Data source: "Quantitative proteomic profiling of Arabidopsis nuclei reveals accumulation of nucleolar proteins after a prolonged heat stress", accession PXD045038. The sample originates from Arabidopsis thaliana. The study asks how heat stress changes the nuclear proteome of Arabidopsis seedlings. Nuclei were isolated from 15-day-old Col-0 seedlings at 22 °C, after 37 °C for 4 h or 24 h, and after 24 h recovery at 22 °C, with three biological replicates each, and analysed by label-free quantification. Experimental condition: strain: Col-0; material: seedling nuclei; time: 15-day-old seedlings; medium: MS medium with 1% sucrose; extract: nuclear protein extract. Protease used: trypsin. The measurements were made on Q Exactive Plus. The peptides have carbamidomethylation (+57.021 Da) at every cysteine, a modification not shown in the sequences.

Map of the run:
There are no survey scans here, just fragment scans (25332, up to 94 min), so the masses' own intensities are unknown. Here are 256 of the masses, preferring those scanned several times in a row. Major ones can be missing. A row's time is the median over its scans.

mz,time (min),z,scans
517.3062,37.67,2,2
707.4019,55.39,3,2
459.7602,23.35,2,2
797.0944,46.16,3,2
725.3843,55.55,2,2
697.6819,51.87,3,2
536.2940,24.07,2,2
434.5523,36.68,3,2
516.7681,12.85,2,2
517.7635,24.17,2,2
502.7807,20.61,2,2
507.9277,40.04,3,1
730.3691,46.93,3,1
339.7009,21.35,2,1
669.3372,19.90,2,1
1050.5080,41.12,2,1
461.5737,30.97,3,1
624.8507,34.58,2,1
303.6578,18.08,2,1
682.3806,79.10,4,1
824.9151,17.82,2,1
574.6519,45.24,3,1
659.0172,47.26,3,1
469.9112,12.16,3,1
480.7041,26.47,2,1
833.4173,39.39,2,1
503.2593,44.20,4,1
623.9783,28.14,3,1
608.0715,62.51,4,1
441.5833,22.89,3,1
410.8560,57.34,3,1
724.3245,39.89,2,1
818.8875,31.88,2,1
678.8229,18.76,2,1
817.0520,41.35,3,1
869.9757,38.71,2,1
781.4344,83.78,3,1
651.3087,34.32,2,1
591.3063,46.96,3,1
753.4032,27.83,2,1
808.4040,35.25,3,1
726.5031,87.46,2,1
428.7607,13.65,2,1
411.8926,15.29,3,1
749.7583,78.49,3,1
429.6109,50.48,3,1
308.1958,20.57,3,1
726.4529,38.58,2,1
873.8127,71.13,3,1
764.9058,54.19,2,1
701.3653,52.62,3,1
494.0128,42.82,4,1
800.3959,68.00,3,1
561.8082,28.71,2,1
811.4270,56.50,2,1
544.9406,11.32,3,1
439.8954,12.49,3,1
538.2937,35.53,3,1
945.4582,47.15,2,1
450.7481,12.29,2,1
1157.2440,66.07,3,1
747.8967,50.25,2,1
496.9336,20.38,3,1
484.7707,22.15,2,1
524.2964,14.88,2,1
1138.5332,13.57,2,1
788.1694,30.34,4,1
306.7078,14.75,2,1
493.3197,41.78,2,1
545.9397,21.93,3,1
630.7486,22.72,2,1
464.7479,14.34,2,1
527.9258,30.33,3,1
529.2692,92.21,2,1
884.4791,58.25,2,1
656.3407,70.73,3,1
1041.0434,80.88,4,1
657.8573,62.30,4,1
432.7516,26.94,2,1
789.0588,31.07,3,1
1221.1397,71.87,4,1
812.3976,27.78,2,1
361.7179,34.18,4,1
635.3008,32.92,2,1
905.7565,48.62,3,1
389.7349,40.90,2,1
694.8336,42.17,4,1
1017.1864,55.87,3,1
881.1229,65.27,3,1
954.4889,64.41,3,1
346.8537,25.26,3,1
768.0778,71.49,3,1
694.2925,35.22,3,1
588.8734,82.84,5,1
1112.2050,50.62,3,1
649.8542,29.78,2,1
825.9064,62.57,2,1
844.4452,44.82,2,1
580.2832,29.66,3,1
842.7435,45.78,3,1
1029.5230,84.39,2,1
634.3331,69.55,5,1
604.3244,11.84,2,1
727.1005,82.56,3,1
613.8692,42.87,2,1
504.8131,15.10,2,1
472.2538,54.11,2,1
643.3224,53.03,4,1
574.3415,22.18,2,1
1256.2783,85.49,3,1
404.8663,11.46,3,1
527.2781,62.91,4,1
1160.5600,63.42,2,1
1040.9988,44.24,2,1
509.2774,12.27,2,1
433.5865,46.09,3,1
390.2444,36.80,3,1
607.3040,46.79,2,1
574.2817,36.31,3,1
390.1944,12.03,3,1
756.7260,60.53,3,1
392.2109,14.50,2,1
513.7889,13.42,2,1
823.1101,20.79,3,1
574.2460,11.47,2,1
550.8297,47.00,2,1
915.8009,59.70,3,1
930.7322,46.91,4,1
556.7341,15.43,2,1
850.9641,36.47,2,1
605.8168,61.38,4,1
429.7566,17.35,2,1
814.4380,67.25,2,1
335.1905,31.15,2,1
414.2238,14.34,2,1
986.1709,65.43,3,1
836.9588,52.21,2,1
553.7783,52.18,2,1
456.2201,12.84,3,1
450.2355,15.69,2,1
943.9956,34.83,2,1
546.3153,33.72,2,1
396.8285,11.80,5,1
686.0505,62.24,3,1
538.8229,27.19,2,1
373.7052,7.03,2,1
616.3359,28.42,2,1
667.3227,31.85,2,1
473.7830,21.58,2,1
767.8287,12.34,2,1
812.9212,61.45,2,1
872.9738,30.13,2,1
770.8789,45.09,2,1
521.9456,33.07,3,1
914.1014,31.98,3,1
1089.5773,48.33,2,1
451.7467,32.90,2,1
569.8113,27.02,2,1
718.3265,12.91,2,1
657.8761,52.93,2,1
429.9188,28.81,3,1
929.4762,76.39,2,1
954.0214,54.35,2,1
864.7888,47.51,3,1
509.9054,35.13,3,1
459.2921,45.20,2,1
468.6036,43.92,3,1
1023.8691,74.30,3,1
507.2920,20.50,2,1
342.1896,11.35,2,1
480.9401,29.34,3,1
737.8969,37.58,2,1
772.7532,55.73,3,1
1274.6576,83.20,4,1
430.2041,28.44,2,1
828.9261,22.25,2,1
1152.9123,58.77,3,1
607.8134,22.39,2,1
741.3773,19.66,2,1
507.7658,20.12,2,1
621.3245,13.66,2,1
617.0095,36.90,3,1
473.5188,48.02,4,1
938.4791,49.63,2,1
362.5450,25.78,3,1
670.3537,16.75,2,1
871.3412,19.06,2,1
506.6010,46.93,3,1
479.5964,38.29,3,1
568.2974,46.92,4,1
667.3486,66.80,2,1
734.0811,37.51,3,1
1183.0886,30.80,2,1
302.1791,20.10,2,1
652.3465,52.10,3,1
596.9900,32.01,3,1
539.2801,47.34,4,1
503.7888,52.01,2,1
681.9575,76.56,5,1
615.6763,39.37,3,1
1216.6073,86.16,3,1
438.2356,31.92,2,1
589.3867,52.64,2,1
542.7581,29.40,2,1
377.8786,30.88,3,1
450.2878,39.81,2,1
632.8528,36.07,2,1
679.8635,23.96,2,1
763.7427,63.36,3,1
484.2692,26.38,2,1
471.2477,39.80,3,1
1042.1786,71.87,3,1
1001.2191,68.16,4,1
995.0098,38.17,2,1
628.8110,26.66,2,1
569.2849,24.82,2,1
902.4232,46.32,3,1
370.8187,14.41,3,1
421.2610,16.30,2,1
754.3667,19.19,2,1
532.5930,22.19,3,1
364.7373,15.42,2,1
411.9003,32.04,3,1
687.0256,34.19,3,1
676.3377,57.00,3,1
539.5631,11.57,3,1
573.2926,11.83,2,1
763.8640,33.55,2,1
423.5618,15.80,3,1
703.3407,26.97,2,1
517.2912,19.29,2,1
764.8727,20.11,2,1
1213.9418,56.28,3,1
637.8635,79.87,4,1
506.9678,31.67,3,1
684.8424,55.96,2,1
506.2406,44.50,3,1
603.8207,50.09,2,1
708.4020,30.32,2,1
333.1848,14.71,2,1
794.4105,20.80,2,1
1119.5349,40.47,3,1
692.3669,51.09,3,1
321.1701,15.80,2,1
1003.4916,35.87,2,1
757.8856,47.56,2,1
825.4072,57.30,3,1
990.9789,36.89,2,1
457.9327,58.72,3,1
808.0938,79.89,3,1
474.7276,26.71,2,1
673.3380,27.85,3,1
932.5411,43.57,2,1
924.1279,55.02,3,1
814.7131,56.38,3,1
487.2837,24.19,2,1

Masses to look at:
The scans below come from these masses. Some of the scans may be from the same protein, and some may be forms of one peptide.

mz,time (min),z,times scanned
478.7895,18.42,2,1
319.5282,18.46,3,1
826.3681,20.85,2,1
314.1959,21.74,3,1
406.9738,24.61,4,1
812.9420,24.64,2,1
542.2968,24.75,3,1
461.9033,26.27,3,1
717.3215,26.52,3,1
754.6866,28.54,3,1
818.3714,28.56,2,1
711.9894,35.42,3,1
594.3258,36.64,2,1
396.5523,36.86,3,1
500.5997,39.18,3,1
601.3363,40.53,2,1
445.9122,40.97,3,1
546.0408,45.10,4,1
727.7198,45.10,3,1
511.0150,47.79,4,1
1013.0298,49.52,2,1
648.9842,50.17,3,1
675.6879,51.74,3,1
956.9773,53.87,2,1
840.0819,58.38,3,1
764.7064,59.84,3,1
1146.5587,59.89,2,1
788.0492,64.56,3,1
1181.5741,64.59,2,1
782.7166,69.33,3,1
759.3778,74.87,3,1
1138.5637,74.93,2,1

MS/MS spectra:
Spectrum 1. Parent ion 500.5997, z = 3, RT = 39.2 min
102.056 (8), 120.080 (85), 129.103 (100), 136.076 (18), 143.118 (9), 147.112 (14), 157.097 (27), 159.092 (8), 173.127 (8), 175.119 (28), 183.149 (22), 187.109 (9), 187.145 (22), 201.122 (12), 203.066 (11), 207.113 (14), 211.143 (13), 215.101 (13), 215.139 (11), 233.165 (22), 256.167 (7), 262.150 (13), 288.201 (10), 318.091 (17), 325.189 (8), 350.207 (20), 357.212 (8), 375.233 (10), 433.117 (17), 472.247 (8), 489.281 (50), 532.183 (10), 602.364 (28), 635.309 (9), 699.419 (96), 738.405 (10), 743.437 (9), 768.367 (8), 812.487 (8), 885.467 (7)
Top candidate: GVVDSDDLPLNISR
Chance of being right: 90%
Fragment matches:
175.119: y1 +R
262.150: y2 +S
375.233: y3 +I
489.281: y4 +N
602.364: y5 +L
699.419: y6 +P
350.207: y6 2+
812.487: y7 +L
157.097: b2 +GV
256.167: b3 +V
472.247: y4-NH3
129.103: a2
173.127: internal IS-CO
183.149: internal LP-CO
187.109: internal VD-CO
201.122: internal IS
203.066: internal DS
211.143: internal LP
215.101: internal VD
318.091: internal DSD
325.189: internal PLN
433.117: internal DSDD

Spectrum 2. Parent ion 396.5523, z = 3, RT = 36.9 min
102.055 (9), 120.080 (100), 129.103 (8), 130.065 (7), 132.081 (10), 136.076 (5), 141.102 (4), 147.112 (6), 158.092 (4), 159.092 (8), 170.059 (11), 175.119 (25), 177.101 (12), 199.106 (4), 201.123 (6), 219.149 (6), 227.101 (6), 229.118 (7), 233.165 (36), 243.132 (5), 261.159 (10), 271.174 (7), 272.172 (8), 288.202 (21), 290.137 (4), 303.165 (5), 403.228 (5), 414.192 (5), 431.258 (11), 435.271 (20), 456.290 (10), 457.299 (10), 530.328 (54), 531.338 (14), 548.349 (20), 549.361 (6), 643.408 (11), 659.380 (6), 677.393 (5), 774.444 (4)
Top candidate: LDGQPELFIR
Chance of being right: 99%
Fragment matches:
175.119: y1 +R
288.202: y2 +I
435.271: y3 +F
548.349: y4 +L
677.393: y5 +E
774.444: y6 +P
229.118: b2 +LD
414.192: b4 +GQ
158.092: y1-NH3
271.174: y2-NH3
531.338: y4-NH3
659.380: y5-H2O
201.123: a2
199.106: internal PE-CO
227.101: internal PE
233.165: internal LF-CO
243.132: internal EL
261.159: internal LF
102.055: E immonium
120.080: F immonium

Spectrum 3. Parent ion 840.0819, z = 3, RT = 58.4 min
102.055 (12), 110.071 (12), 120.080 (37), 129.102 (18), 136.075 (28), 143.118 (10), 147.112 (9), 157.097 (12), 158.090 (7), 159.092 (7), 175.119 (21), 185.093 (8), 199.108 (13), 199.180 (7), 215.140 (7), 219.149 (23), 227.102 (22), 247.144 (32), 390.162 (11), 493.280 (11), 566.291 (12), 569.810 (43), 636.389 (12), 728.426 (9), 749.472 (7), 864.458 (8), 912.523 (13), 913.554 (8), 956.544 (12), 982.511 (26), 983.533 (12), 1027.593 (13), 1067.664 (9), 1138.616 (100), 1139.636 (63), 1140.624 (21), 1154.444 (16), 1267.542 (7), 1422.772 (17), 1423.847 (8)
Top candidate: not identified

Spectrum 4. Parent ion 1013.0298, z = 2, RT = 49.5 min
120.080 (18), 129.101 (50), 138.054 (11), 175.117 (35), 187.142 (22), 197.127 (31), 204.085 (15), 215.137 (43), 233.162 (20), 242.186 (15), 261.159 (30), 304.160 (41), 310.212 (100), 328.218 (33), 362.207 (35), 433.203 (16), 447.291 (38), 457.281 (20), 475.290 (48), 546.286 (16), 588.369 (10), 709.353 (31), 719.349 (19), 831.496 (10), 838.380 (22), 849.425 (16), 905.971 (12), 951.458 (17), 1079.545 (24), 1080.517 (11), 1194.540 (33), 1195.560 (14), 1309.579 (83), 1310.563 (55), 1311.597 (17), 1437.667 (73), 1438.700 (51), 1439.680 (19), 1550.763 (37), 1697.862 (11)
Top candidate: ITLFLKDDQLEYLEER
Chance of being right: 99%
Fragment matches:
175.117: y1 +R
304.160: y2 +E
433.203: y3 +E
546.286: y4 +L
709.353: y5 +Y
838.380: y6 +E
1079.545: y8 +QL
1194.540: y9 +D
1309.579: y10 +D
1437.667: y11 +K
719.349: y11 2+
1550.763: y12 +L
1697.862: y13 +F
849.425: y13 2+
905.971: y14 2+ +L
215.137: b2 +IT
328.218: b3 +L
475.290: b4 +F
588.369: b5 +L
831.496: b7 +KD
197.127: b2-H2O
310.212: b3-H2O
457.281: b4-H2O
187.142: a2
233.162: internal LF-CO
242.186: internal LK
261.159: internal LF
362.207: internal TLF
120.080: F immonium

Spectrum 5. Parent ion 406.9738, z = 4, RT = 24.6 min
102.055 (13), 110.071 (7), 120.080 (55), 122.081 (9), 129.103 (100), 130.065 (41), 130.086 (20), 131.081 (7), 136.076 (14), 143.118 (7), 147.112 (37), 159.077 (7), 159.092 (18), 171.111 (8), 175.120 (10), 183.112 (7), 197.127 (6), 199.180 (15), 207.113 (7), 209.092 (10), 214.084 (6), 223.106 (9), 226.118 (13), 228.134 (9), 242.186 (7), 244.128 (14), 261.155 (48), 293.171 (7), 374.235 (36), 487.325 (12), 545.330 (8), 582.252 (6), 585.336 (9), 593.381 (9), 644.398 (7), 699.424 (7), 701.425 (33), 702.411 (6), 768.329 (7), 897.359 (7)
Top candidate: IKEVSHEWELINK
Chance of being right: 90%
Fragment matches:
147.112: y1 +K
261.155: y2 +N
131.081: y2 2+
374.235: y3 +I
487.325: y4 +L
242.186: b2 +IK
129.103: y1-H2O
130.086: y1-NH3
244.128: y2-NH3
102.055: E immonium
110.071: H immonium
159.092: W immonium

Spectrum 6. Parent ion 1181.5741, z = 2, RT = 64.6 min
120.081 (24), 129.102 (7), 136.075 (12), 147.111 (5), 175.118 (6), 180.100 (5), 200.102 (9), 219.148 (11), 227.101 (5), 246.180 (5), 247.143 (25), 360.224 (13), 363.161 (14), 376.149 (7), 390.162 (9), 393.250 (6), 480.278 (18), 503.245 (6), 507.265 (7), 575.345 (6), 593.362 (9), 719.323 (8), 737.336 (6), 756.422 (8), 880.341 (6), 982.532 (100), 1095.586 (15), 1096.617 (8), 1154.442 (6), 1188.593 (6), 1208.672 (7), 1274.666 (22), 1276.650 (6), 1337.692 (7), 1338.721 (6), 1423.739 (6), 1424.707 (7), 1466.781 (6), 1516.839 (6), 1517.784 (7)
Top candidate: VFIM(+15.99)DNCEELIPEYLSFVK
Chance of being right: 99%
Fragment matches:
147.111: y1 +K
246.180: y2 +V
393.250: y3 +F
480.278: y4 +S
593.362: y5 +L
756.422: y6 +Y
982.532: y8 +PE
1095.586: y9 +I
1208.672: y10 +L
1466.781: y12 +EE
247.143: b2 +VF
360.224: b3 +I
507.265: b4 +M(+15.99)
1154.442: b9
129.102: y1-H2O
575.345: y5-H2O
219.148: a2
227.101: internal PE
376.149: internal IM(+15.99)D
390.162: internal PEY
503.245: internal IPEY
120.081: F immonium
136.075: Y immonium

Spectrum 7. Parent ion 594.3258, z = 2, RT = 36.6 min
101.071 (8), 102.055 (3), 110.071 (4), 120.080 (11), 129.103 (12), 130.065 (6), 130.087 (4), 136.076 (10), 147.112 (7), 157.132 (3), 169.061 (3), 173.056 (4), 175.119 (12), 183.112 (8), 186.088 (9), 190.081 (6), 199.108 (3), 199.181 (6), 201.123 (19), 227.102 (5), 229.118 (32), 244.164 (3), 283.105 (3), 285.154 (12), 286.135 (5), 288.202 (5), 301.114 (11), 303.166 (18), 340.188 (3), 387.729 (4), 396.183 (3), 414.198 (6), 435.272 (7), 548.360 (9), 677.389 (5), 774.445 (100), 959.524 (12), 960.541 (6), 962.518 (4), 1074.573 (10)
The same neutral mass as scan 2, at another charge and at about the same time. Recurring here: scan 2's b2, b4, y1, y2, y3, y4, y5 and y6.
Top candidate: LDGQPELFIR
Chance of being right: 99%
Fragment matches:
175.119: y1 +R
288.202: y2 +I
435.272: y3 +F
548.360: y4 +L
677.389: y5 +E
774.445: y6 +P
387.729: y6 2+
959.524: y8 +GQ
1074.573: y9 +D
229.118: b2 +LD
286.135: b3 +G
414.198: b4 +Q
396.183: b4-H2O
201.123: a2
173.056: internal DG
186.088: internal GQ
199.108: internal PE-CO
227.102: internal PE
301.114: internal DGQ
340.188: internal PEL
101.071: Q immonium
102.055: E immonium
120.080: F immonium

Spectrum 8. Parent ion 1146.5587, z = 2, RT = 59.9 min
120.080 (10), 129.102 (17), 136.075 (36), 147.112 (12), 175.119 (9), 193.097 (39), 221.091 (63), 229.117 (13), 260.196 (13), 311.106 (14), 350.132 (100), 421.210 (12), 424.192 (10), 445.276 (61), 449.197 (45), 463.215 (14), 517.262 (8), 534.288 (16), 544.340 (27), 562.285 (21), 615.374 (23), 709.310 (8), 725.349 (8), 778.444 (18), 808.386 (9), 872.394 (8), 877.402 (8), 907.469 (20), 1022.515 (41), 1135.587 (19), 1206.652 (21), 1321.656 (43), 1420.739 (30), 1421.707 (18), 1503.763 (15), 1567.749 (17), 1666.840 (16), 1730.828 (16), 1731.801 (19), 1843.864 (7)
Top candidate: GYEVLYM(+15.99)VDAIDEYAVGQLK
Chance of being right: 99%
Fragment matches:
147.112: y1 +K
260.196: y2 +L
445.276: y4 +GQ
544.340: y5 +V
615.374: y6 +A
778.444: y7 +Y
1022.515: y9 +DE
1135.587: y10 +I
1206.652: y11 +A
1321.656: y12 +D
1420.739: y13 +V
1567.749: y14 +M(+15.99)
1730.828: y15 +Y
221.091: b2 +GY
350.132: b3 +E
449.197: b4 +V
562.285: b5 +L
725.349: b6 +Y
872.394: b7 +M(+15.99)
129.102: y1-H2O
1503.763: y14-CH4SO
808.386: b7-CH4SO
193.097: a2
534.288: a5
229.117: internal EV
311.106: internal YM(+15.99)
463.215: internal EYAV
136.075: Y immonium

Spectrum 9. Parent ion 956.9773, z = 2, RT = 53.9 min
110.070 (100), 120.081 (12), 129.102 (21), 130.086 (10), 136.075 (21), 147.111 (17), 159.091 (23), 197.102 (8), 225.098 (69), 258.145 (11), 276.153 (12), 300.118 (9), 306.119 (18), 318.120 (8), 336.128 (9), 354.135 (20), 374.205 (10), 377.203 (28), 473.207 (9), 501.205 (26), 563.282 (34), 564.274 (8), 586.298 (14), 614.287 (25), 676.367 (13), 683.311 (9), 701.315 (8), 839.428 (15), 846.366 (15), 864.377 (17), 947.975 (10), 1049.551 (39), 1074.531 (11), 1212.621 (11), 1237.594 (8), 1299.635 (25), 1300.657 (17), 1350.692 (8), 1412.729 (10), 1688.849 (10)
Top candidate: HSEFISYPIYLWTEK
Chance of being right: 99%
Fragment matches:
147.111: y1 +K
276.153: y2 +E
377.203: y3 +T
563.282: y4 +W
676.367: y5 +L
839.428: y6 +Y
1049.551: y8 +PI
1212.621: y9 +Y
1299.635: y10 +S
1412.729: y11 +I
1688.849: y13 +EF
225.098: b2 +HS
354.135: b3 +E
501.205: b4 +F
614.287: b5 +I
701.315: b6 +S
864.377: b7 +Y
1074.531: b9 +PI
1237.594: b10 +Y
1350.692: b11 +L
129.102: y1-H2O
130.086: y1-NH3
258.145: y2-H2O
336.128: b3-H2O
683.311: b6-H2O
846.366: b7-H2O
197.102: a2
586.298: a5
947.975: precursor-H2O 2+
374.205: internal YPI
564.274: internal YLWT
110.070: H immonium
120.081: F immonium
136.075: Y immonium
159.091: W immonium

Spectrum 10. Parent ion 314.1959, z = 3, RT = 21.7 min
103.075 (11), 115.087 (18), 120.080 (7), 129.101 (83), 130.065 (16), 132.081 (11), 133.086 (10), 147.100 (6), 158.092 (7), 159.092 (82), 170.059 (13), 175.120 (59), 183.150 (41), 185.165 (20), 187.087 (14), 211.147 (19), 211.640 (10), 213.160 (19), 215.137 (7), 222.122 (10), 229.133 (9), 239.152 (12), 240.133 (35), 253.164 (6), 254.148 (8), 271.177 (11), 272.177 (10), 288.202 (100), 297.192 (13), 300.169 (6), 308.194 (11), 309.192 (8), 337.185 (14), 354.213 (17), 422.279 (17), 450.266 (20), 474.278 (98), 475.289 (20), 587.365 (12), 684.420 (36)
Top candidate: QKPIWLR
Chance of being right: 98%
Fragment matches:
175.120: y1 +R
288.202: y2 +L
474.278: y3 +W
587.365: y4 +I
684.420: y5 +P
354.213: b3 +QKP
158.092: y1-NH3
271.177: y2-NH3
229.133: y3-NH3 2+
239.152: b2-H2O
240.133: b2-NH3
120.080: b2-H2O 2+
337.185: b3-NH3
450.266: b4-NH3
308.194: precursor-H2O 3+
272.177: internal IW-CO
300.169: internal IW
159.092: W immonium

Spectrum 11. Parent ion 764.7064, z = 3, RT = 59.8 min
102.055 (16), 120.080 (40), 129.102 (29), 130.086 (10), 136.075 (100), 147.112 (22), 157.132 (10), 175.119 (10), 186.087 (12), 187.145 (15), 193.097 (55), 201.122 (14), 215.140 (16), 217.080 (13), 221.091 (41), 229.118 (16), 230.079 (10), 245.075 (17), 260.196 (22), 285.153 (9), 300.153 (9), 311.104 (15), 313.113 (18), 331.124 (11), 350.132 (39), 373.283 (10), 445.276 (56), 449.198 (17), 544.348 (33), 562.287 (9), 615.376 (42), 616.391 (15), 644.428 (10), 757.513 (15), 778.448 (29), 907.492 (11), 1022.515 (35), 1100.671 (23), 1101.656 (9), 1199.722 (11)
Same neutral mass as scan 8, at another charge and at about the same time. The peaks in common include scan 8's b5, y1, y2, y4, y5, y6, y7 and y9.
Top candidate: GYEVLYM(+15.99)VDAIDEYAVGQLK
Chance of being right: 99%
Fragment matches:
147.112: y1 +K
260.196: y2 +L
445.276: y4 +GQ
544.348: y5 +V
615.376: y6 +A
778.448: y7 +Y
907.492: y8 +E
1022.515: y9 +D
221.091: b2 +GY
350.132: b3 +E
449.198: b4 +V
562.287: b5 +L
129.102: y1-H2O
130.086: y1-NH3
193.097: a2
186.087: internal GQ
201.122: internal EV-CO
217.080: internal DE-CO
229.118: internal EV
245.075: internal DE
285.153: internal VGQ
300.153: internal DAI
311.104: internal YM(+15.99)
102.055: E immonium
136.075: Y immonium

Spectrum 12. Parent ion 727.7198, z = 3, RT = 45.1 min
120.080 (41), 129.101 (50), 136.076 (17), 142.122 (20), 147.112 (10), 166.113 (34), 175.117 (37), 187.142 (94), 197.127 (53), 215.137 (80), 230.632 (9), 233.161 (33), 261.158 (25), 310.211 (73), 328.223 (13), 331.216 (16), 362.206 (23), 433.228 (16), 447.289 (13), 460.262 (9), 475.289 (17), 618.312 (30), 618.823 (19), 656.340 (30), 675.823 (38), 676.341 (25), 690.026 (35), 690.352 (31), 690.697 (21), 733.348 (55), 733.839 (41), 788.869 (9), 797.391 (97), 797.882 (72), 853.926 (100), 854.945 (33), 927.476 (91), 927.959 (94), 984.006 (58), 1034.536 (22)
Against scan 4, the neutral mass is about 156.09 Da heavier. The peaks in common include that scan's b2, b3, b4 and y1. Shifted by that mass, divided by the ion's charge: scan 4's y2 to 460.262 (y3 here), y11 2+ to 797.391 (y12 2+ here), y13 2+ to 927.476 (y14 2+ here), y14 2+ to 984.006 (y15 2+ here).
Top candidate: ITLFLKDDQLEYLEERR
Chance of being right: 99%
Fragment matches:
175.117: y1 +R
331.216: y2 +R
166.113: y2 2+
460.262: y3 +E
230.632: y3 2+
433.228: y6 2+ +YLE
618.312: y9 2+ +QLE
675.823: y10 2+ +D
733.348: y11 2+ +D
797.391: y12 2+ +K
853.926: y13 2+ +L
927.476: y14 2+ +F
984.006: y15 2+ +L
656.340: y15 3+
1034.536: y16 2+ +T
690.026: y16 3+
215.137: b2 +IT
328.223: b3 +L
475.289: b4 +F
788.869: y12-NH3 2+
197.127: b2-H2O
310.211: b3-H2O
187.142: a2
233.161: internal LF-CO
261.158: internal LF
362.206: internal TLF
120.080: F immonium
136.076: Y immonium

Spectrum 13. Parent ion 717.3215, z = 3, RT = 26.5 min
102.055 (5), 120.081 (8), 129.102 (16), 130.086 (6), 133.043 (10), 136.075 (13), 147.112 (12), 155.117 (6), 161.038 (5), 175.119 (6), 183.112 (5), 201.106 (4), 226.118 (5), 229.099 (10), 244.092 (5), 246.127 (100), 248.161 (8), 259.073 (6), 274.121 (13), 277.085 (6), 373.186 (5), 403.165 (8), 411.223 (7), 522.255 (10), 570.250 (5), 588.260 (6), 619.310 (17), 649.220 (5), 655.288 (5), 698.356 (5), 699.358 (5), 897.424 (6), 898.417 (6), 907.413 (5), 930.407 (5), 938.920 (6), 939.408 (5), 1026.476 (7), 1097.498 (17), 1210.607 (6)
Top candidate: CIEM(+15.99)FNEIAENKEDYTK
Chance of being right: 99%
Fragment matches:
147.112: y1 +K
248.161: y2 +T
411.223: y3 +Y
655.288: y5 +ED
897.424: y7 +NK
1026.476: y8 +E
1097.498: y9 +A
1210.607: y10 +I
938.920: y15 2+
274.121: b2 +CI
403.165: b3 +E
129.102: y1-H2O
130.086: y1-NH3
930.407: y15-NH3 2+
133.043: a1
246.127: a2
244.092: internal NE
259.073: internal EM(+15.99)-H2O
277.085: internal EM(+15.99)
102.055: E immonium
120.081: F immonium
136.075: Y immonium

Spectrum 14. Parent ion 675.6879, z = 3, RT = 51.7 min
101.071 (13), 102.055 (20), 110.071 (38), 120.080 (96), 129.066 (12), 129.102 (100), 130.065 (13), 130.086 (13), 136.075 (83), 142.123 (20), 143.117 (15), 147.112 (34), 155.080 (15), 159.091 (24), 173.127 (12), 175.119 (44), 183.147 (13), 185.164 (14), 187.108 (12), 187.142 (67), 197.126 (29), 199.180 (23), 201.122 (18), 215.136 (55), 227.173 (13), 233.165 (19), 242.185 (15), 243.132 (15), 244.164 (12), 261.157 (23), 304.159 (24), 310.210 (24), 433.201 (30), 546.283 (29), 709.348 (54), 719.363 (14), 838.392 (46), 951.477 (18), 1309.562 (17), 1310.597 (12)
The same neutral mass as scan 4, in a different charge state, but 2 min later. Shared peaks include scan 4's b2, y1, y2, y3, y4, y5, y6 and y10.
Top candidate: ITLFLKDDQLEYLEER
Chance of being right: 99%
Fragment matches:
175.119: y1 +R
304.159: y2 +E
433.201: y3 +E
546.283: y4 +L
709.348: y5 +Y
838.392: y6 +E
951.477: y7 +L
1309.562: y10 +DDQ
215.136: b2 +IT
197.126: b2-H2O
310.210: b3-H2O
187.142: a2
233.165: internal LF-CO
242.185: internal LK
243.132: internal LE
261.157: internal LF
101.071: Q immonium
102.055: E immonium
120.080: F immonium
136.075: Y immonium

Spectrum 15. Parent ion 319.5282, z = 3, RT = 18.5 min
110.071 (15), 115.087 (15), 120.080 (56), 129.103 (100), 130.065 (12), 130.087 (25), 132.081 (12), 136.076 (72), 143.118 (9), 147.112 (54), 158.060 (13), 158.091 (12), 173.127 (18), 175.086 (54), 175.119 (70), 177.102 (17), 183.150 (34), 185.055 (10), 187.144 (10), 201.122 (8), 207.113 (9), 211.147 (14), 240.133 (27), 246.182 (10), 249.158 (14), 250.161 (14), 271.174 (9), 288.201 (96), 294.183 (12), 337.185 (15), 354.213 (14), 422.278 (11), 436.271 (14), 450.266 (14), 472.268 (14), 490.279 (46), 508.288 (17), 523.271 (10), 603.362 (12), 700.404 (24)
Relative to scan 10, this peptide measures about 16.00 Da heavier. Shared peaks include scan 10's b3, y1 and y2. Moved by the same mass: scan 10's y3 to 490.279, y4 to 603.362, y5 to 700.404.
Top candidate: QKPIW(+15.99)LR
Chance of being right: 90%
Fragment matches:
175.119: y1 +R
288.201: y2 +L
490.279: y3 +W(+15.99)
603.362: y4 +I
700.404: y5 +P
354.213: b3 +QKP
158.091: y1-NH3
271.174: y2-NH3
472.268: y3-H2O
240.133: b2-NH3
120.080: b2-H2O 2+
337.185: b3-NH3
450.266: b4-NH3

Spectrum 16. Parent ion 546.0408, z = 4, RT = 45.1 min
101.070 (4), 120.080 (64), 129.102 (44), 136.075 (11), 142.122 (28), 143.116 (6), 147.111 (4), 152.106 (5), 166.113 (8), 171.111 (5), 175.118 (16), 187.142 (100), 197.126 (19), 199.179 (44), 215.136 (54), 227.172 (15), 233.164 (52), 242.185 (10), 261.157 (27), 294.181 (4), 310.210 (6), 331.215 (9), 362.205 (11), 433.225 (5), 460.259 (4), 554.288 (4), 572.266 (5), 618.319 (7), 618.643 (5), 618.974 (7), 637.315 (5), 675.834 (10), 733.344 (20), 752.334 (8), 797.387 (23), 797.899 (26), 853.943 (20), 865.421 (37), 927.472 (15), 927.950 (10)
The same neutral mass as scan 12, in a different charge state and at about the same time. Recurring here: that scan's y3, y6 2+, y9 2+, y10 2+, y11 2+, y12 2+, y13 2+ and y14 2+.
Top candidate: ITLFLKDDQLEYLEERR
Chance of being right: 90%
Fragment matches:
175.118: y1 +R
331.215: y2 +R
166.113: y2 2+
460.259: y3 +E
433.225: y6 2+ +YLE
554.288: y8 2+ +LE
618.319: y9 2+ +Q
675.834: y10 2+ +D
733.344: y11 2+ +D
797.387: y12 2+ +K
853.943: y13 2+ +L
927.472: y14 2+ +F
618.643: y14 3+
215.136: b2 +IT
572.266: y4-NH3
197.126: b2-H2O
310.210: b3-H2O
187.142: a2
233.164: internal LF-CO
242.185: internal LK
261.157: internal LF
362.205: internal TLF
101.070: Q immonium
120.080: F immonium
136.075: Y immonium
618.974: y14 3+ iso1

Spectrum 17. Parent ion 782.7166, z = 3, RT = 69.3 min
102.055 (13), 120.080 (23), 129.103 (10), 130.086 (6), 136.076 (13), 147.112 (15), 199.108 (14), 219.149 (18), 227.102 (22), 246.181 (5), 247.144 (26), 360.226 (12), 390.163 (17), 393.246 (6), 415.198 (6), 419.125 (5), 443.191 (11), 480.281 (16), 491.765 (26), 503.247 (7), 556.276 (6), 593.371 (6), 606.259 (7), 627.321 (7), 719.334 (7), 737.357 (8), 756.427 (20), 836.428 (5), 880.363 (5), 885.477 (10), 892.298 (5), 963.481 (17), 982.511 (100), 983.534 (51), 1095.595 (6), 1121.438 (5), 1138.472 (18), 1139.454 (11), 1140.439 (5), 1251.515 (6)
Relative to scan 6, the neutral mass is about 16.01 Da lighter. Shared peaks include that scan's y1, y2, y3, y4, y5, y6, y8 and y9.
Top candidate: VFIMDNCEELIPEYLSFVK
Chance of being right: 99%
Fragment matches:
147.112: y1 +K
246.181: y2 +V
393.246: y3 +F
480.281: y4 +S
593.371: y5 +L
756.427: y6 +Y
885.477: y7 +E
982.511: y8 +P
491.765: y8 2+
1095.595: y9 +I
247.144: b2 +VF
360.226: b3 +I
880.363: b7
1138.472: b9 +EE
1251.515: b10 +L
129.103: y1-H2O
130.086: y1-NH3
1121.438: b9-NH3
219.149: a2
199.108: internal PE-CO
227.102: internal PE
390.163: internal PEY
419.125: internal CEE
503.247: internal IPEY
102.055: E immonium
120.080: F immonium
136.076: Y immonium

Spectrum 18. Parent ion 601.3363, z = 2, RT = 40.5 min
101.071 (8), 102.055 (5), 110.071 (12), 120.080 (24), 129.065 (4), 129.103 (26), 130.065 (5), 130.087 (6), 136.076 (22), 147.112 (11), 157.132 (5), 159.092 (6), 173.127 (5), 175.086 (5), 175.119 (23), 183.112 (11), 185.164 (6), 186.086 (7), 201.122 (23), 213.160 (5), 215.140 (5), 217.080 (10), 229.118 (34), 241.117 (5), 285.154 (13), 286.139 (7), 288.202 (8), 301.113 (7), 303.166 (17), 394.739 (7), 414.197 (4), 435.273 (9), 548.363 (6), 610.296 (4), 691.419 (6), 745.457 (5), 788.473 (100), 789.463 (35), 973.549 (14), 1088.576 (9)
Against scan 7, the neutral mass is about 14.02 Da heavier. The peaks in common include that scan's b2, b3, b4, y1, y2, y3 and y4. Shifted by that mass, divided by the ion's charge: that scan's y5 to 691.419, y6 to 788.473, y6 2+ to 394.739, y8 to 973.549, y9 to 1088.576.
Top candidate: LDGQPE(+14.02)LFIR
Chance of being right: 90%
Fragment matches:
175.119: y1 +R
288.202: y2 +I
435.273: y3 +F
548.363: y4 +L
691.419: y5 +E(+14.02)
788.473: y6 +P
394.739: y6 2+
973.549: y8 +GQ
1088.576: y9 +D
229.118: b2 +LD
286.139: b3 +G
414.197: b4 +Q
201.122: a2
186.086: internal GQ
241.117: internal PE(+14.02)
301.113: internal DGQ
101.071: Q immonium
120.080: F immonium

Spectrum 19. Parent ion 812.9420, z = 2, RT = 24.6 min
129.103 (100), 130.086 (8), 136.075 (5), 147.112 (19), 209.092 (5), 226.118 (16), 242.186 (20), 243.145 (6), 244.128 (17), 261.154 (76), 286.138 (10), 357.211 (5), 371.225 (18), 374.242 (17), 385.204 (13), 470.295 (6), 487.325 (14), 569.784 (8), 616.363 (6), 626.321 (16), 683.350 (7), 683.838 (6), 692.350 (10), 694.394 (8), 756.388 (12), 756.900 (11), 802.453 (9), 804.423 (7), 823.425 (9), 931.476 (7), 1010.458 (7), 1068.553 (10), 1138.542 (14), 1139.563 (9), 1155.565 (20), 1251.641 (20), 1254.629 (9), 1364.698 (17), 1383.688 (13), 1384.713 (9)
Same neutral mass as scan 5, at another charge and at about the same time. Shared peaks include scan 5's b2, y1, y2, y3 and y4.
Top candidate: IKEVSHEWELINK
Chance of being right: 99%
Fragment matches:
147.112: y1 +K
261.154: y2 +N
374.242: y3 +I
487.325: y4 +L
616.363: y5 +E
802.453: y6 +W
931.476: y7 +E
1068.553: y8 +H
1155.565: y9 +S
1254.629: y10 +V
1383.688: y11 +E
692.350: y11 2+
756.388: y12 2+ +K
242.186: b2 +IK
371.225: b3 +E
470.295: b4 +V
694.394: b6 +SH
823.425: b7 +E
1138.542: b9 +WE
569.784: b9 2+
1251.641: b10 +L
626.321: b10 2+
1364.698: b11 +I
129.103: y1-H2O
130.086: y1-NH3
243.145: y2-H2O
244.128: y2-NH3
357.211: y3-NH3
683.350: y11-H2O 2+
683.838: y11-NH3 2+
804.423: precursor-NH3 2+

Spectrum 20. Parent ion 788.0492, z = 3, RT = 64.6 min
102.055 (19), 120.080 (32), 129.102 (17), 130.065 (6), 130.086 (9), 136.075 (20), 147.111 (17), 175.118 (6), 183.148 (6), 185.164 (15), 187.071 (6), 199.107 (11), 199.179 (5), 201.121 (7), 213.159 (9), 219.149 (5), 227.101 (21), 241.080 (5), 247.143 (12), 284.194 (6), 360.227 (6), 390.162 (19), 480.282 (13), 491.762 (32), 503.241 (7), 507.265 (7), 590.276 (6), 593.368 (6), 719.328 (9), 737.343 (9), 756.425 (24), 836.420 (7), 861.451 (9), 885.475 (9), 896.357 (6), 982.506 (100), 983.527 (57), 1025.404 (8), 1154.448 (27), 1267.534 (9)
Same neutral mass as scan 6, at another charge and at about the same time. Shared peaks include that scan's b2, b3, b4, b9, y1, y4, y5 and y6.
Top candidate: VFIM(+15.99)DNCEELIPEYLSFVK
Chance of being right: 99%
Fragment matches:
147.111: y1 +K
480.282: y4 +SFV
593.368: y5 +L
756.425: y6 +Y
885.475: y7 +E
982.506: y8 +P
491.762: y8 2+
247.143: b2 +VF
360.227: b3 +I
507.265: b4 +M(+15.99)
896.357: b7 +DNC
1025.404: b8 +E
1154.448: b9 +E
1267.534: b10 +L
129.102: y1-H2O
130.086: y1-NH3
219.149: a2
199.107: internal PE-CO
201.121: internal LS
227.101: internal PE
390.162: internal PEY
590.276: internal PEYLS
737.343: internal PEYLSF
102.055: E immonium
120.080: F immonium
136.075: Y immonium

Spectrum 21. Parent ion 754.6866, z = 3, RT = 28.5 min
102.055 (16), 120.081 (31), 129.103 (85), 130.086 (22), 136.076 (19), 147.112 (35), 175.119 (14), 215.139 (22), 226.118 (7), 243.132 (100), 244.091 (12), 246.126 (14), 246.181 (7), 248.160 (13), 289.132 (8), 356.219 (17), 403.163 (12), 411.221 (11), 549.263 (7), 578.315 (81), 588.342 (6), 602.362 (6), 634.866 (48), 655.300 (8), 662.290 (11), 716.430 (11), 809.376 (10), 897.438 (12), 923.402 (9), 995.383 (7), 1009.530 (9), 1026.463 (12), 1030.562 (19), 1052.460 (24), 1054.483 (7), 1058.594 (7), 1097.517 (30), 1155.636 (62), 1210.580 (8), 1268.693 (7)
Relative to scan 13, this peptide measures about 112.10 Da heavier. Recurring here: that scan's y1, y2, y3, y5, y7, y8, y9 and y10.
Top candidate: KCIEMFNEIAENKEDYTK
Chance of being right: 99%
Fragment matches:
147.112: y1 +K
248.160: y2 +T
411.221: y3 +Y
655.300: y5 +ED
897.438: y7 +NK
1026.463: y8 +E
1097.517: y9 +A
549.263: y9 2+
1210.580: y10 +I
289.132: b2 +KC
662.290: b5 +IEM
809.376: b6 +F
923.402: b7 +N
1052.460: b8 +E
129.103: y1-H2O
130.086: y1-NH3
403.163: internal CIE
102.055: E immonium
120.081: F immonium
136.076: Y immonium

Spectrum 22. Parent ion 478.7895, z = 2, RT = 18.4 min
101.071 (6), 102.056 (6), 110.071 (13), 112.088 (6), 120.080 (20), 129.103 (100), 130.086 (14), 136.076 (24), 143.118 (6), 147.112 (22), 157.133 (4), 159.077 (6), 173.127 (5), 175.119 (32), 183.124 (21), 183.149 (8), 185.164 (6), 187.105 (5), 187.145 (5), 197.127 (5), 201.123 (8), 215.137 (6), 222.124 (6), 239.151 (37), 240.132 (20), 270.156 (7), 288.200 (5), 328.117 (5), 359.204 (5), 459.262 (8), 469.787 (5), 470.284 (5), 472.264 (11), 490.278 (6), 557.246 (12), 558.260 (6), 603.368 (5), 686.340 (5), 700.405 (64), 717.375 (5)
The same neutral mass as scan 15, at another charge and at about the same time. Recurring here: scan 15's y1, y2, y3, y4 and y5.
Top candidate: QKPIW(+15.99)LR
Chance of being right: 90%
Fragment matches:
175.119: y1 +R
288.200: y2 +L
490.278: y3 +W(+15.99)
603.368: y4 +I
700.405: y5 +P
472.264: y3-H2O
239.151: b2-H2O
240.132: b2-NH3
101.071: a1
469.787: precursor-H2O 2+
112.088: R-NH3 immonium

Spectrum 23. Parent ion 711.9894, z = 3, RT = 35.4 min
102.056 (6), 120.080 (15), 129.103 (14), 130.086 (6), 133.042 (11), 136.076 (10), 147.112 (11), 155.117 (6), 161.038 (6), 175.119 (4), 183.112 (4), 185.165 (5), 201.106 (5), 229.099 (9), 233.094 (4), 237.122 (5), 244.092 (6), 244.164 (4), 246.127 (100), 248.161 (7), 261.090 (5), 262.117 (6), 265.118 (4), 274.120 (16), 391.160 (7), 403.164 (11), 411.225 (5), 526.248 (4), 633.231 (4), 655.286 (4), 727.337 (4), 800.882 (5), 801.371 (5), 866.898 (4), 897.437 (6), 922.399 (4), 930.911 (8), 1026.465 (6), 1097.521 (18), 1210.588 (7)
Relative to scan 13, this peptide measures about 16.00 Da lighter. The peaks in common include scan 13's y1, y2, y3, y5, y7, y8, y9 and y10. Moved by the same mass, divided by the ion's charge: that scan's y15 2+ to 930.911.
Top candidate: CIEMFNEIAENKEDYTK
Chance of being right: 99%
Fragment matches:
147.112: y1 +K
248.161: y2 +T
411.225: y3 +Y
526.248: y4 +D
655.286: y5 +E
897.437: y7 +NK
1026.465: y8 +E
1097.521: y9 +A
1210.588: y10 +I
727.337: y12 2+ +NE
800.882: y13 2+ +F
930.911: y15 2+ +EM
274.120: b2 +CI
403.164: b3 +E
129.103: y1-H2O
130.086: y1-NH3
922.399: y15-NH3 2+
133.042: a1
246.127: a2
233.094: internal EM-CO
237.122: internal YT-CO
244.092: internal NE
261.090: internal EM
262.117: internal FN
265.118: internal YT
391.160: internal FNE
102.056: E immonium
120.080: F immonium
136.076: Y immonium

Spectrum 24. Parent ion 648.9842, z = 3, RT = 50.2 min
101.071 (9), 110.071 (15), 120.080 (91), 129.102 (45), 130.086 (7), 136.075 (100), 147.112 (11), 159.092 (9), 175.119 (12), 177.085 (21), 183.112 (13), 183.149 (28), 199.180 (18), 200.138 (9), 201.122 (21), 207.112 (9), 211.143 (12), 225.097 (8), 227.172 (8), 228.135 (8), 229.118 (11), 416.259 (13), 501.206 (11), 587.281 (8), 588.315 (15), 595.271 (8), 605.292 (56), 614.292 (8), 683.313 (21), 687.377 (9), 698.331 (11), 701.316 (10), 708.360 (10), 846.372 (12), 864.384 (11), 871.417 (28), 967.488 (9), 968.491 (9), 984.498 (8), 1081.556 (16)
Relative to scan 9, this peptide measures about 31.99 Da heavier. The peaks in common include that scan's b2, b4, b5, b6, b7 and y1. Moved by the same mass: that scan's y4 to 595.271, y5 to 708.360, y6 to 871.417, y8 to 1081.556.
Top candidate: HSEFISYPIYLW(+31.99)TEK
Chance of being right: 85%
Other candidates: something unlisted 15%
Fragment matches:
147.112: y1 +K
595.271: y4 +W(+31.99)TE
708.360: y5 +L
871.417: y6 +Y
984.498: y7 +I
1081.556: y8 +P
225.097: b2 +HS
501.206: b4 +EF
614.292: b5 +I
701.316: b6 +S
864.384: b7 +Y
129.102: y1-H2O
130.086: y1-NH3
683.313: b6-H2O
846.372: b7-H2O
183.112: internal IS-H2O
183.149: internal PI-CO
201.122: internal IS
211.143: internal PI
110.071: H immonium
120.080: F immonium
136.075: Y immonium
159.092: W immonium

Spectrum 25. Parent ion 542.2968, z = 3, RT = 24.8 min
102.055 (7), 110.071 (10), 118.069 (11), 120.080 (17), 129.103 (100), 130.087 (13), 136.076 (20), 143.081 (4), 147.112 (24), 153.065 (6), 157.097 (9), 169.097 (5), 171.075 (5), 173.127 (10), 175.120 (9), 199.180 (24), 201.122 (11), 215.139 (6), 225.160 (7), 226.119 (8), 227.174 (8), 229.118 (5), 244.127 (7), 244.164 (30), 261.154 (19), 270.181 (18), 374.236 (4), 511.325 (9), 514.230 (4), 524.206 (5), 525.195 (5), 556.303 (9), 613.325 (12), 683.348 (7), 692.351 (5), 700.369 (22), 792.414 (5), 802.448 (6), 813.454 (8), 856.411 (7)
The same neutral mass as scan 19, in a different charge state and at about the same time. Recurring here: scan 19's y1, y2, y3, y6 and y11 2+.
Top candidate: IKEVSHEWELINK
Chance of being right: 99%
Fragment matches:
147.112: y1 +K
261.154: y2 +N
374.236: y3 +I
244.164: y4 2+ +L
802.448: y6 +WE
692.351: y11 2+
129.103: y1-H2O
130.087: y1-NH3
244.127: y2-NH3
683.348: y11-H2O 2+
225.160: b2-NH3
102.055: E immonium
110.071: H immonium

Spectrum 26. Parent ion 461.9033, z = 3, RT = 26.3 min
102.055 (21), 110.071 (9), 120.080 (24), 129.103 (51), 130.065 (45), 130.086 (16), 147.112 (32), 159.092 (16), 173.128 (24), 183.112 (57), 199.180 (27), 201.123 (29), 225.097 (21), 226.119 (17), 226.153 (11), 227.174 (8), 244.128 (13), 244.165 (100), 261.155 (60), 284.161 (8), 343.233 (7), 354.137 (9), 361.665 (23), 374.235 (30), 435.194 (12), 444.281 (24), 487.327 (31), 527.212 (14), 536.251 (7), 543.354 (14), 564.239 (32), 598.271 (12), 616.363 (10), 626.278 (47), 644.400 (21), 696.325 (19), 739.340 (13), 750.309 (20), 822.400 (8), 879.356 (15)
Relative to scan 5, the neutral mass is about 241.18 Da lighter. Shared peaks include that scan's y1, y2, y3 and y4.
Top candidate: EVSHEWELINK
Chance of being right: 99%
Fragment matches:
147.112: y1 +K
261.155: y2 +N
374.235: y3 +I
487.327: y4 +L
244.165: y4 2+
616.363: y5 +E
129.103: y1-H2O
130.086: y1-NH3
244.128: y2-NH3
435.194: b4-H2O
564.239: b5-H2O
879.356: b7-H2O
102.055: a1
201.123: a2
199.180: internal LI-CO
225.097: internal SH
227.174: internal LI
354.137: internal SHE
110.071: H immonium
159.092: W immonium

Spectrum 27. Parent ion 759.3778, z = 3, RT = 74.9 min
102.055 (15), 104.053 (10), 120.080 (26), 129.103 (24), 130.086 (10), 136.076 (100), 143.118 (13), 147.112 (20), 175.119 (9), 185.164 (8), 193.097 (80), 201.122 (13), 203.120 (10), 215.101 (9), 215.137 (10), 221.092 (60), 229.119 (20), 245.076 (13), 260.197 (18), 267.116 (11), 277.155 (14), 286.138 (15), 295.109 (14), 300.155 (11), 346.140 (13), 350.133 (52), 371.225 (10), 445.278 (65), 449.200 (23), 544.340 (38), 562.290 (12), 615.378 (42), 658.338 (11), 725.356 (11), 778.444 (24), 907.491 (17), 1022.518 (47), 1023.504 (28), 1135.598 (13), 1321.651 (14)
Compared with scan 11, the neutral mass is about 15.99 Da lighter. The peaks in common include scan 11's y1, y2, y4, y5, y6, y7, y8 and y9.
Top candidate: GYEVLYMVDAIDEYAVGQLK
Chance of being right: 99%
Fragment matches:
147.112: y1 +K
260.197: y2 +L
445.278: y4 +GQ
544.340: y5 +V
615.378: y6 +A
778.444: y7 +Y
907.491: y8 +E
1022.518: y9 +D
1135.598: y10 +I
1321.651: y12 +DA
221.092: b2 +GY
350.133: b3 +E
449.200: b4 +V
562.290: b5 +L
725.356: b6 +Y
129.103: y1-H2O
130.086: y1-NH3
371.225: y3-NH3
193.097: a2
201.122: internal EV-CO
215.101: internal VD
229.119: internal EV
245.076: internal DE
267.116: internal YM-CO
277.155: internal LY
286.138: internal VDA
295.109: internal YM
300.155: internal DAI
346.140: internal MVD
102.055: E immonium
104.053: M immonium
136.076: Y immonium

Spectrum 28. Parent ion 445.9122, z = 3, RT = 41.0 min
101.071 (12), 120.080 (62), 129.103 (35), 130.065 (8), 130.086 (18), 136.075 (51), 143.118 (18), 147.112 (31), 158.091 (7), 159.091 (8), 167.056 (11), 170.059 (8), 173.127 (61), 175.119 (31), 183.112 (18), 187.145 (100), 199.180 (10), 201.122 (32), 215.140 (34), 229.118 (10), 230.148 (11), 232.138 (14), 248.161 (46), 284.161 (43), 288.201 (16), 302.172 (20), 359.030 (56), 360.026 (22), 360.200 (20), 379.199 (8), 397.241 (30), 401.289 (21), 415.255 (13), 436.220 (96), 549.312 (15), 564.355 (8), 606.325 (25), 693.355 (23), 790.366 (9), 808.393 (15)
Top candidate: TLSIIDSGIGMTK
Chance of being right: 99%
Fragment matches:
147.112: y1 +K
248.161: y2 +T
379.199: y3 +M
436.220: y4 +G
549.312: y5 +I
606.325: y6 +G
693.355: y7 +S
808.393: y8 +D
215.140: b2 +TL
302.172: b3 +S
415.255: b4 +I
129.103: y1-H2O
130.086: y1-NH3
230.148: y2-H2O
790.366: y8-H2O
284.161: b3-H2O
397.241: b4-H2O
187.145: a2
173.127: internal LS-CO
183.112: internal LS-H2O
201.122: internal LS
229.118: internal ID

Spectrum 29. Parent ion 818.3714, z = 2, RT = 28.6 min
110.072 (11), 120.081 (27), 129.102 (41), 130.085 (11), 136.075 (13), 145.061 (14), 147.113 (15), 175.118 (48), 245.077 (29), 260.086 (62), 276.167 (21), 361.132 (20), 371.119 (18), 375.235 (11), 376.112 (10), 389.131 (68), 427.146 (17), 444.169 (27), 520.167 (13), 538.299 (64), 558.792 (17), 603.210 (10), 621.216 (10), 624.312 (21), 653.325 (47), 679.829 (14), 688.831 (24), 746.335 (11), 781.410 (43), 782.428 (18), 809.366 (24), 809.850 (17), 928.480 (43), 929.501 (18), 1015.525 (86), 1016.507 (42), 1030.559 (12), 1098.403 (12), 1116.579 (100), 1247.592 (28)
Top candidate: SGDEMTSFKDYVTR
Chance of being right: 99%
Fragment matches:
175.118: y1 +R
276.167: y2 +T
375.235: y3 +V
538.299: y4 +Y
653.325: y5 +D
781.410: y6 +K
928.480: y7 +F
1015.525: y8 +S
1116.579: y9 +T
558.792: y9 2+
1247.592: y10 +M
624.312: y10 2+
688.831: y11 2+ +E
746.335: y12 2+ +D
145.061: b2 +SG
260.086: b3 +D
389.131: b4 +E
520.167: b5 +M
621.216: b6 +T
679.829: y11-H2O 2+
371.119: b4-H2O
603.210: b6-H2O
809.366: precursor-H2O 2+
809.850: precursor-NH3 2+
245.077: internal DE
120.081: F immonium
136.075: Y immonium

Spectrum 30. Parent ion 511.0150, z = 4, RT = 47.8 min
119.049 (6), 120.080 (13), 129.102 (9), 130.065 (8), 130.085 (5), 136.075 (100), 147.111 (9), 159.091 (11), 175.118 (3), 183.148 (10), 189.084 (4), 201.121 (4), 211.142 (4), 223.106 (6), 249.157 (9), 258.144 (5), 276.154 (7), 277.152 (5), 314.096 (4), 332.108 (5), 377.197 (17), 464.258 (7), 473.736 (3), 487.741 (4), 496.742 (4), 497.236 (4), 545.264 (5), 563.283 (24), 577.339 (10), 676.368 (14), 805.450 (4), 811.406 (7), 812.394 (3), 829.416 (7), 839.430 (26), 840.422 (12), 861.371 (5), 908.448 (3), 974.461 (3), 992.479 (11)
Against scan 9, the neutral mass is about 128.09 Da heavier. Recurring here: scan 9's y1, y2, y3, y4, y5 and y6. Moved by the same mass: scan 9's b6 to 829.416 (b7 here), b7 to 992.479 (b8 here).
Top candidate: KHSEFISYPIYLWTEK
Chance of being right: 99%
Fragment matches:
147.111: y1 +K
276.154: y2 +E
377.197: y3 +T
563.283: y4 +W
676.368: y5 +L
839.430: y6 +Y
829.416: b7
992.479: b8 +Y
496.742: b8 2+
545.264: b9 2+ +P
129.102: y1-H2O
130.085: y1-NH3
258.144: y2-H2O
811.406: b7-H2O
812.394: b7-NH3
974.461: b8-H2O
487.741: b8-H2O 2+
183.148: internal PI-CO
201.121: internal IS
211.142: internal PI
249.157: internal IY-CO
277.152: internal IY
120.080: F immonium
136.075: Y immonium
159.091: W immonium

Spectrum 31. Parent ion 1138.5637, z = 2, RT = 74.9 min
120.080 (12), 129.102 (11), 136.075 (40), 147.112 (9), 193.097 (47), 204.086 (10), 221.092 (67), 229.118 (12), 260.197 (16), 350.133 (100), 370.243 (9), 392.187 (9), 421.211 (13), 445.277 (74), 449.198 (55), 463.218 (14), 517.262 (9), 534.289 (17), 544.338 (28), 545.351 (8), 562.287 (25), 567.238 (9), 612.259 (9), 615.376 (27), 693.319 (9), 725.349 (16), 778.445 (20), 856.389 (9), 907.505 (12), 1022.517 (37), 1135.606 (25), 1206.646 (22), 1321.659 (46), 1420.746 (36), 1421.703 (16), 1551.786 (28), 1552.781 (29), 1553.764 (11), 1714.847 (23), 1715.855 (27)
Same neutral mass as scan 27, at another charge and at about the same time. Recurring here: that scan's y4, y5, y6, y7, y8, y9, y10 and y12.
Top candidate: GYEVLYMVDAIDEYAVGQLK
Chance of being right: 99%
Fragment matches:
147.112: y1 +K
260.197: y2 +L
445.277: y4 +GQ
544.338: y5 +V
615.376: y6 +A
778.445: y7 +Y
907.505: y8 +E
1022.517: y9 +D
1135.606: y10 +I
1206.646: y11 +A
1321.659: y12 +D
1420.746: y13 +V
1551.786: y14 +M
1714.847: y15 +Y
221.092: b2 +GY
350.133: b3 +E
449.198: b4 +V
562.287: b5 +L
725.349: b6 +Y
856.389: b7 +M
129.102: y1-H2O
370.243: y3-H2O
193.097: a2
421.211: a4
534.289: a5
229.118: internal EV
463.218: internal EYAV
136.075: Y immonium
1552.781: y14 iso1
1715.855: y15 iso1

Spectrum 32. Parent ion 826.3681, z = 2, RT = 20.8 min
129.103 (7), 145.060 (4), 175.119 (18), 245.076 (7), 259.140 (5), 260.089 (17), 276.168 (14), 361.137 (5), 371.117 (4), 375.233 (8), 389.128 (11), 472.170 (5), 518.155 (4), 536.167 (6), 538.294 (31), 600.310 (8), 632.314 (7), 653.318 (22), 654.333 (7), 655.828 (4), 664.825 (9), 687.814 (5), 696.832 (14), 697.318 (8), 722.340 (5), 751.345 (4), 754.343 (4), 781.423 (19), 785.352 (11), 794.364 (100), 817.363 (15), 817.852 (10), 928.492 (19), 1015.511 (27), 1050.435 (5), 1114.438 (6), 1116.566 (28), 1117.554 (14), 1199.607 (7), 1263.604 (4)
Compared with scan 29, the neutral mass is about 15.99 Da heavier. The peaks in common include that scan's y2, y3, y4, y5, y6, y7, y8 and y9. Moved by the same mass, divided by the ion's charge: that scan's b5 to 536.167, y10 to 1263.604, y10 2+ to 632.314, y11 2+ to 696.832, y12 2+ to 754.343.
Top candidate: SGDEM(+15.99)TSFKDYVTR
Chance of being right: 99%
Fragment matches:
175.119: y1 +R
276.168: y2 +T
375.233: y3 +V
538.294: y4 +Y
653.318: y5 +D
781.423: y6 +K
928.492: y7 +F
1015.511: y8 +S
1116.566: y9 +T
1263.604: y10 +M(+15.99)
632.314: y10 2+
696.832: y11 2+ +E
754.343: y12 2+ +D
145.060: b2 +SG
260.089: b3 +D
389.128: b4 +E
536.167: b5 +M(+15.99)
1114.438: b10
259.140: y2-NH3
1199.607: y10-CH4SO
600.310: y10-CH4SO 2+
664.825: y11-CH4SO 2+
687.814: y11-H2O 2+
722.340: y12-CH4SO 2+
371.117: b4-H2O
472.170: b5-CH4SO
518.155: b5-H2O
1050.435: b10-CH4SO
361.137: a4
794.364: precursor-CH4SO 2+
817.363: precursor-H2O 2+
817.852: precursor-NH3 2+
245.076: internal DE

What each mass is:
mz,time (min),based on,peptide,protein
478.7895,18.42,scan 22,QKPIW(+15.99)LR,HSP90-1
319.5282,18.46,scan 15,QKPIW(+15.99)LR,HSP90-1
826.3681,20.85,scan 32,SGDEM(+15.99)TSFKDYVTR,HSP90-1
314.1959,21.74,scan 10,QKPIWLR,HSP90-1
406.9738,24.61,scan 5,IKEVSHEWELINK,HSP90-1
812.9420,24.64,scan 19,IKEVSHEWELINK,HSP90-1
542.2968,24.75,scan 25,IKEVSHEWELINK,HSP90-1
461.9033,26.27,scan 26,EVSHEWELINK,HSP90-1
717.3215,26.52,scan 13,CIEM(+15.99)FNEIAENKEDYTK,HSP90-1
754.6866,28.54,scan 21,KCIEMFNEIAENKEDYTK,HSP90-1
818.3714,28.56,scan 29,SGDEMTSFKDYVTR,HSP90-1
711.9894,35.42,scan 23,CIEMFNEIAENKEDYTK,HSP90-1
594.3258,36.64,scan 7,LDGQPELFIR,HSP90-1
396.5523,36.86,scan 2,LDGQPELFIR,HSP90-1
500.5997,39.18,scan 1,GVVDSDDLPLNISR,HSP90-1
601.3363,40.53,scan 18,LDGQPE(+14.02)LFIR,HSP90-1
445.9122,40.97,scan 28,TLSIIDSGIGMTK,HSP90-1
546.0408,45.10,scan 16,ITLFLKDDQLEYLEERR,HSP90-1
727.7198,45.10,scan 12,ITLFLKDDQLEYLEERR,HSP90-1
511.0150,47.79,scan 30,KHSEFISYPIYLWTEK,HSP90-1
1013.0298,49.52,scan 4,ITLFLKDDQLEYLEER,HSP90-1
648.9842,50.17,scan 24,HSEFISYPIYLW(+31.99)TEK,HSP90-1
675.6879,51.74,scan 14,ITLFLKDDQLEYLEER,HSP90-1
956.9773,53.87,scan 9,HSEFISYPIYLWTEK,HSP90-1
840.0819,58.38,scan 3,not assigned,-
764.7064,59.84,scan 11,GYEVLYM(+15.99)VDAIDEYAVGQLK,HSP90-1
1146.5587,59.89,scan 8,GYEVLYM(+15.99)VDAIDEYAVGQLK,HSP90-1
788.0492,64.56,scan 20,VFIM(+15.99)DNCEELIPEYLSFVK,HSP90-1
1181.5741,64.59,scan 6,VFIM(+15.99)DNCEELIPEYLSFVK,HSP90-1
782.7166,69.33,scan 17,VFIMDNCEELIPEYLSFVK,HSP90-1
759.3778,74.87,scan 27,GYEVLYMVDAIDEYAVGQLK,HSP90-1
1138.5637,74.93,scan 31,GYEVLYMVDAIDEYAVGQLK,HSP90-1

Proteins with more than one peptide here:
- Scans 1, 2, 4, 5, 6, 7, 8, 9, 10, 11, 12, 13, 14, 15, 16, 17, 18, 19, 20, 21, 22, 23, 24, 25, 26, 27, 28, 29, 30, 31 and 32: 15 peptides of Heat shock protein 90-1 (HSP90-1, P27323). These scans cover residues 57-66, 75-87, 174-190, 197-212, 252-271, 340-372, 391-408, 442-455 and 487-506 of its 700 residues.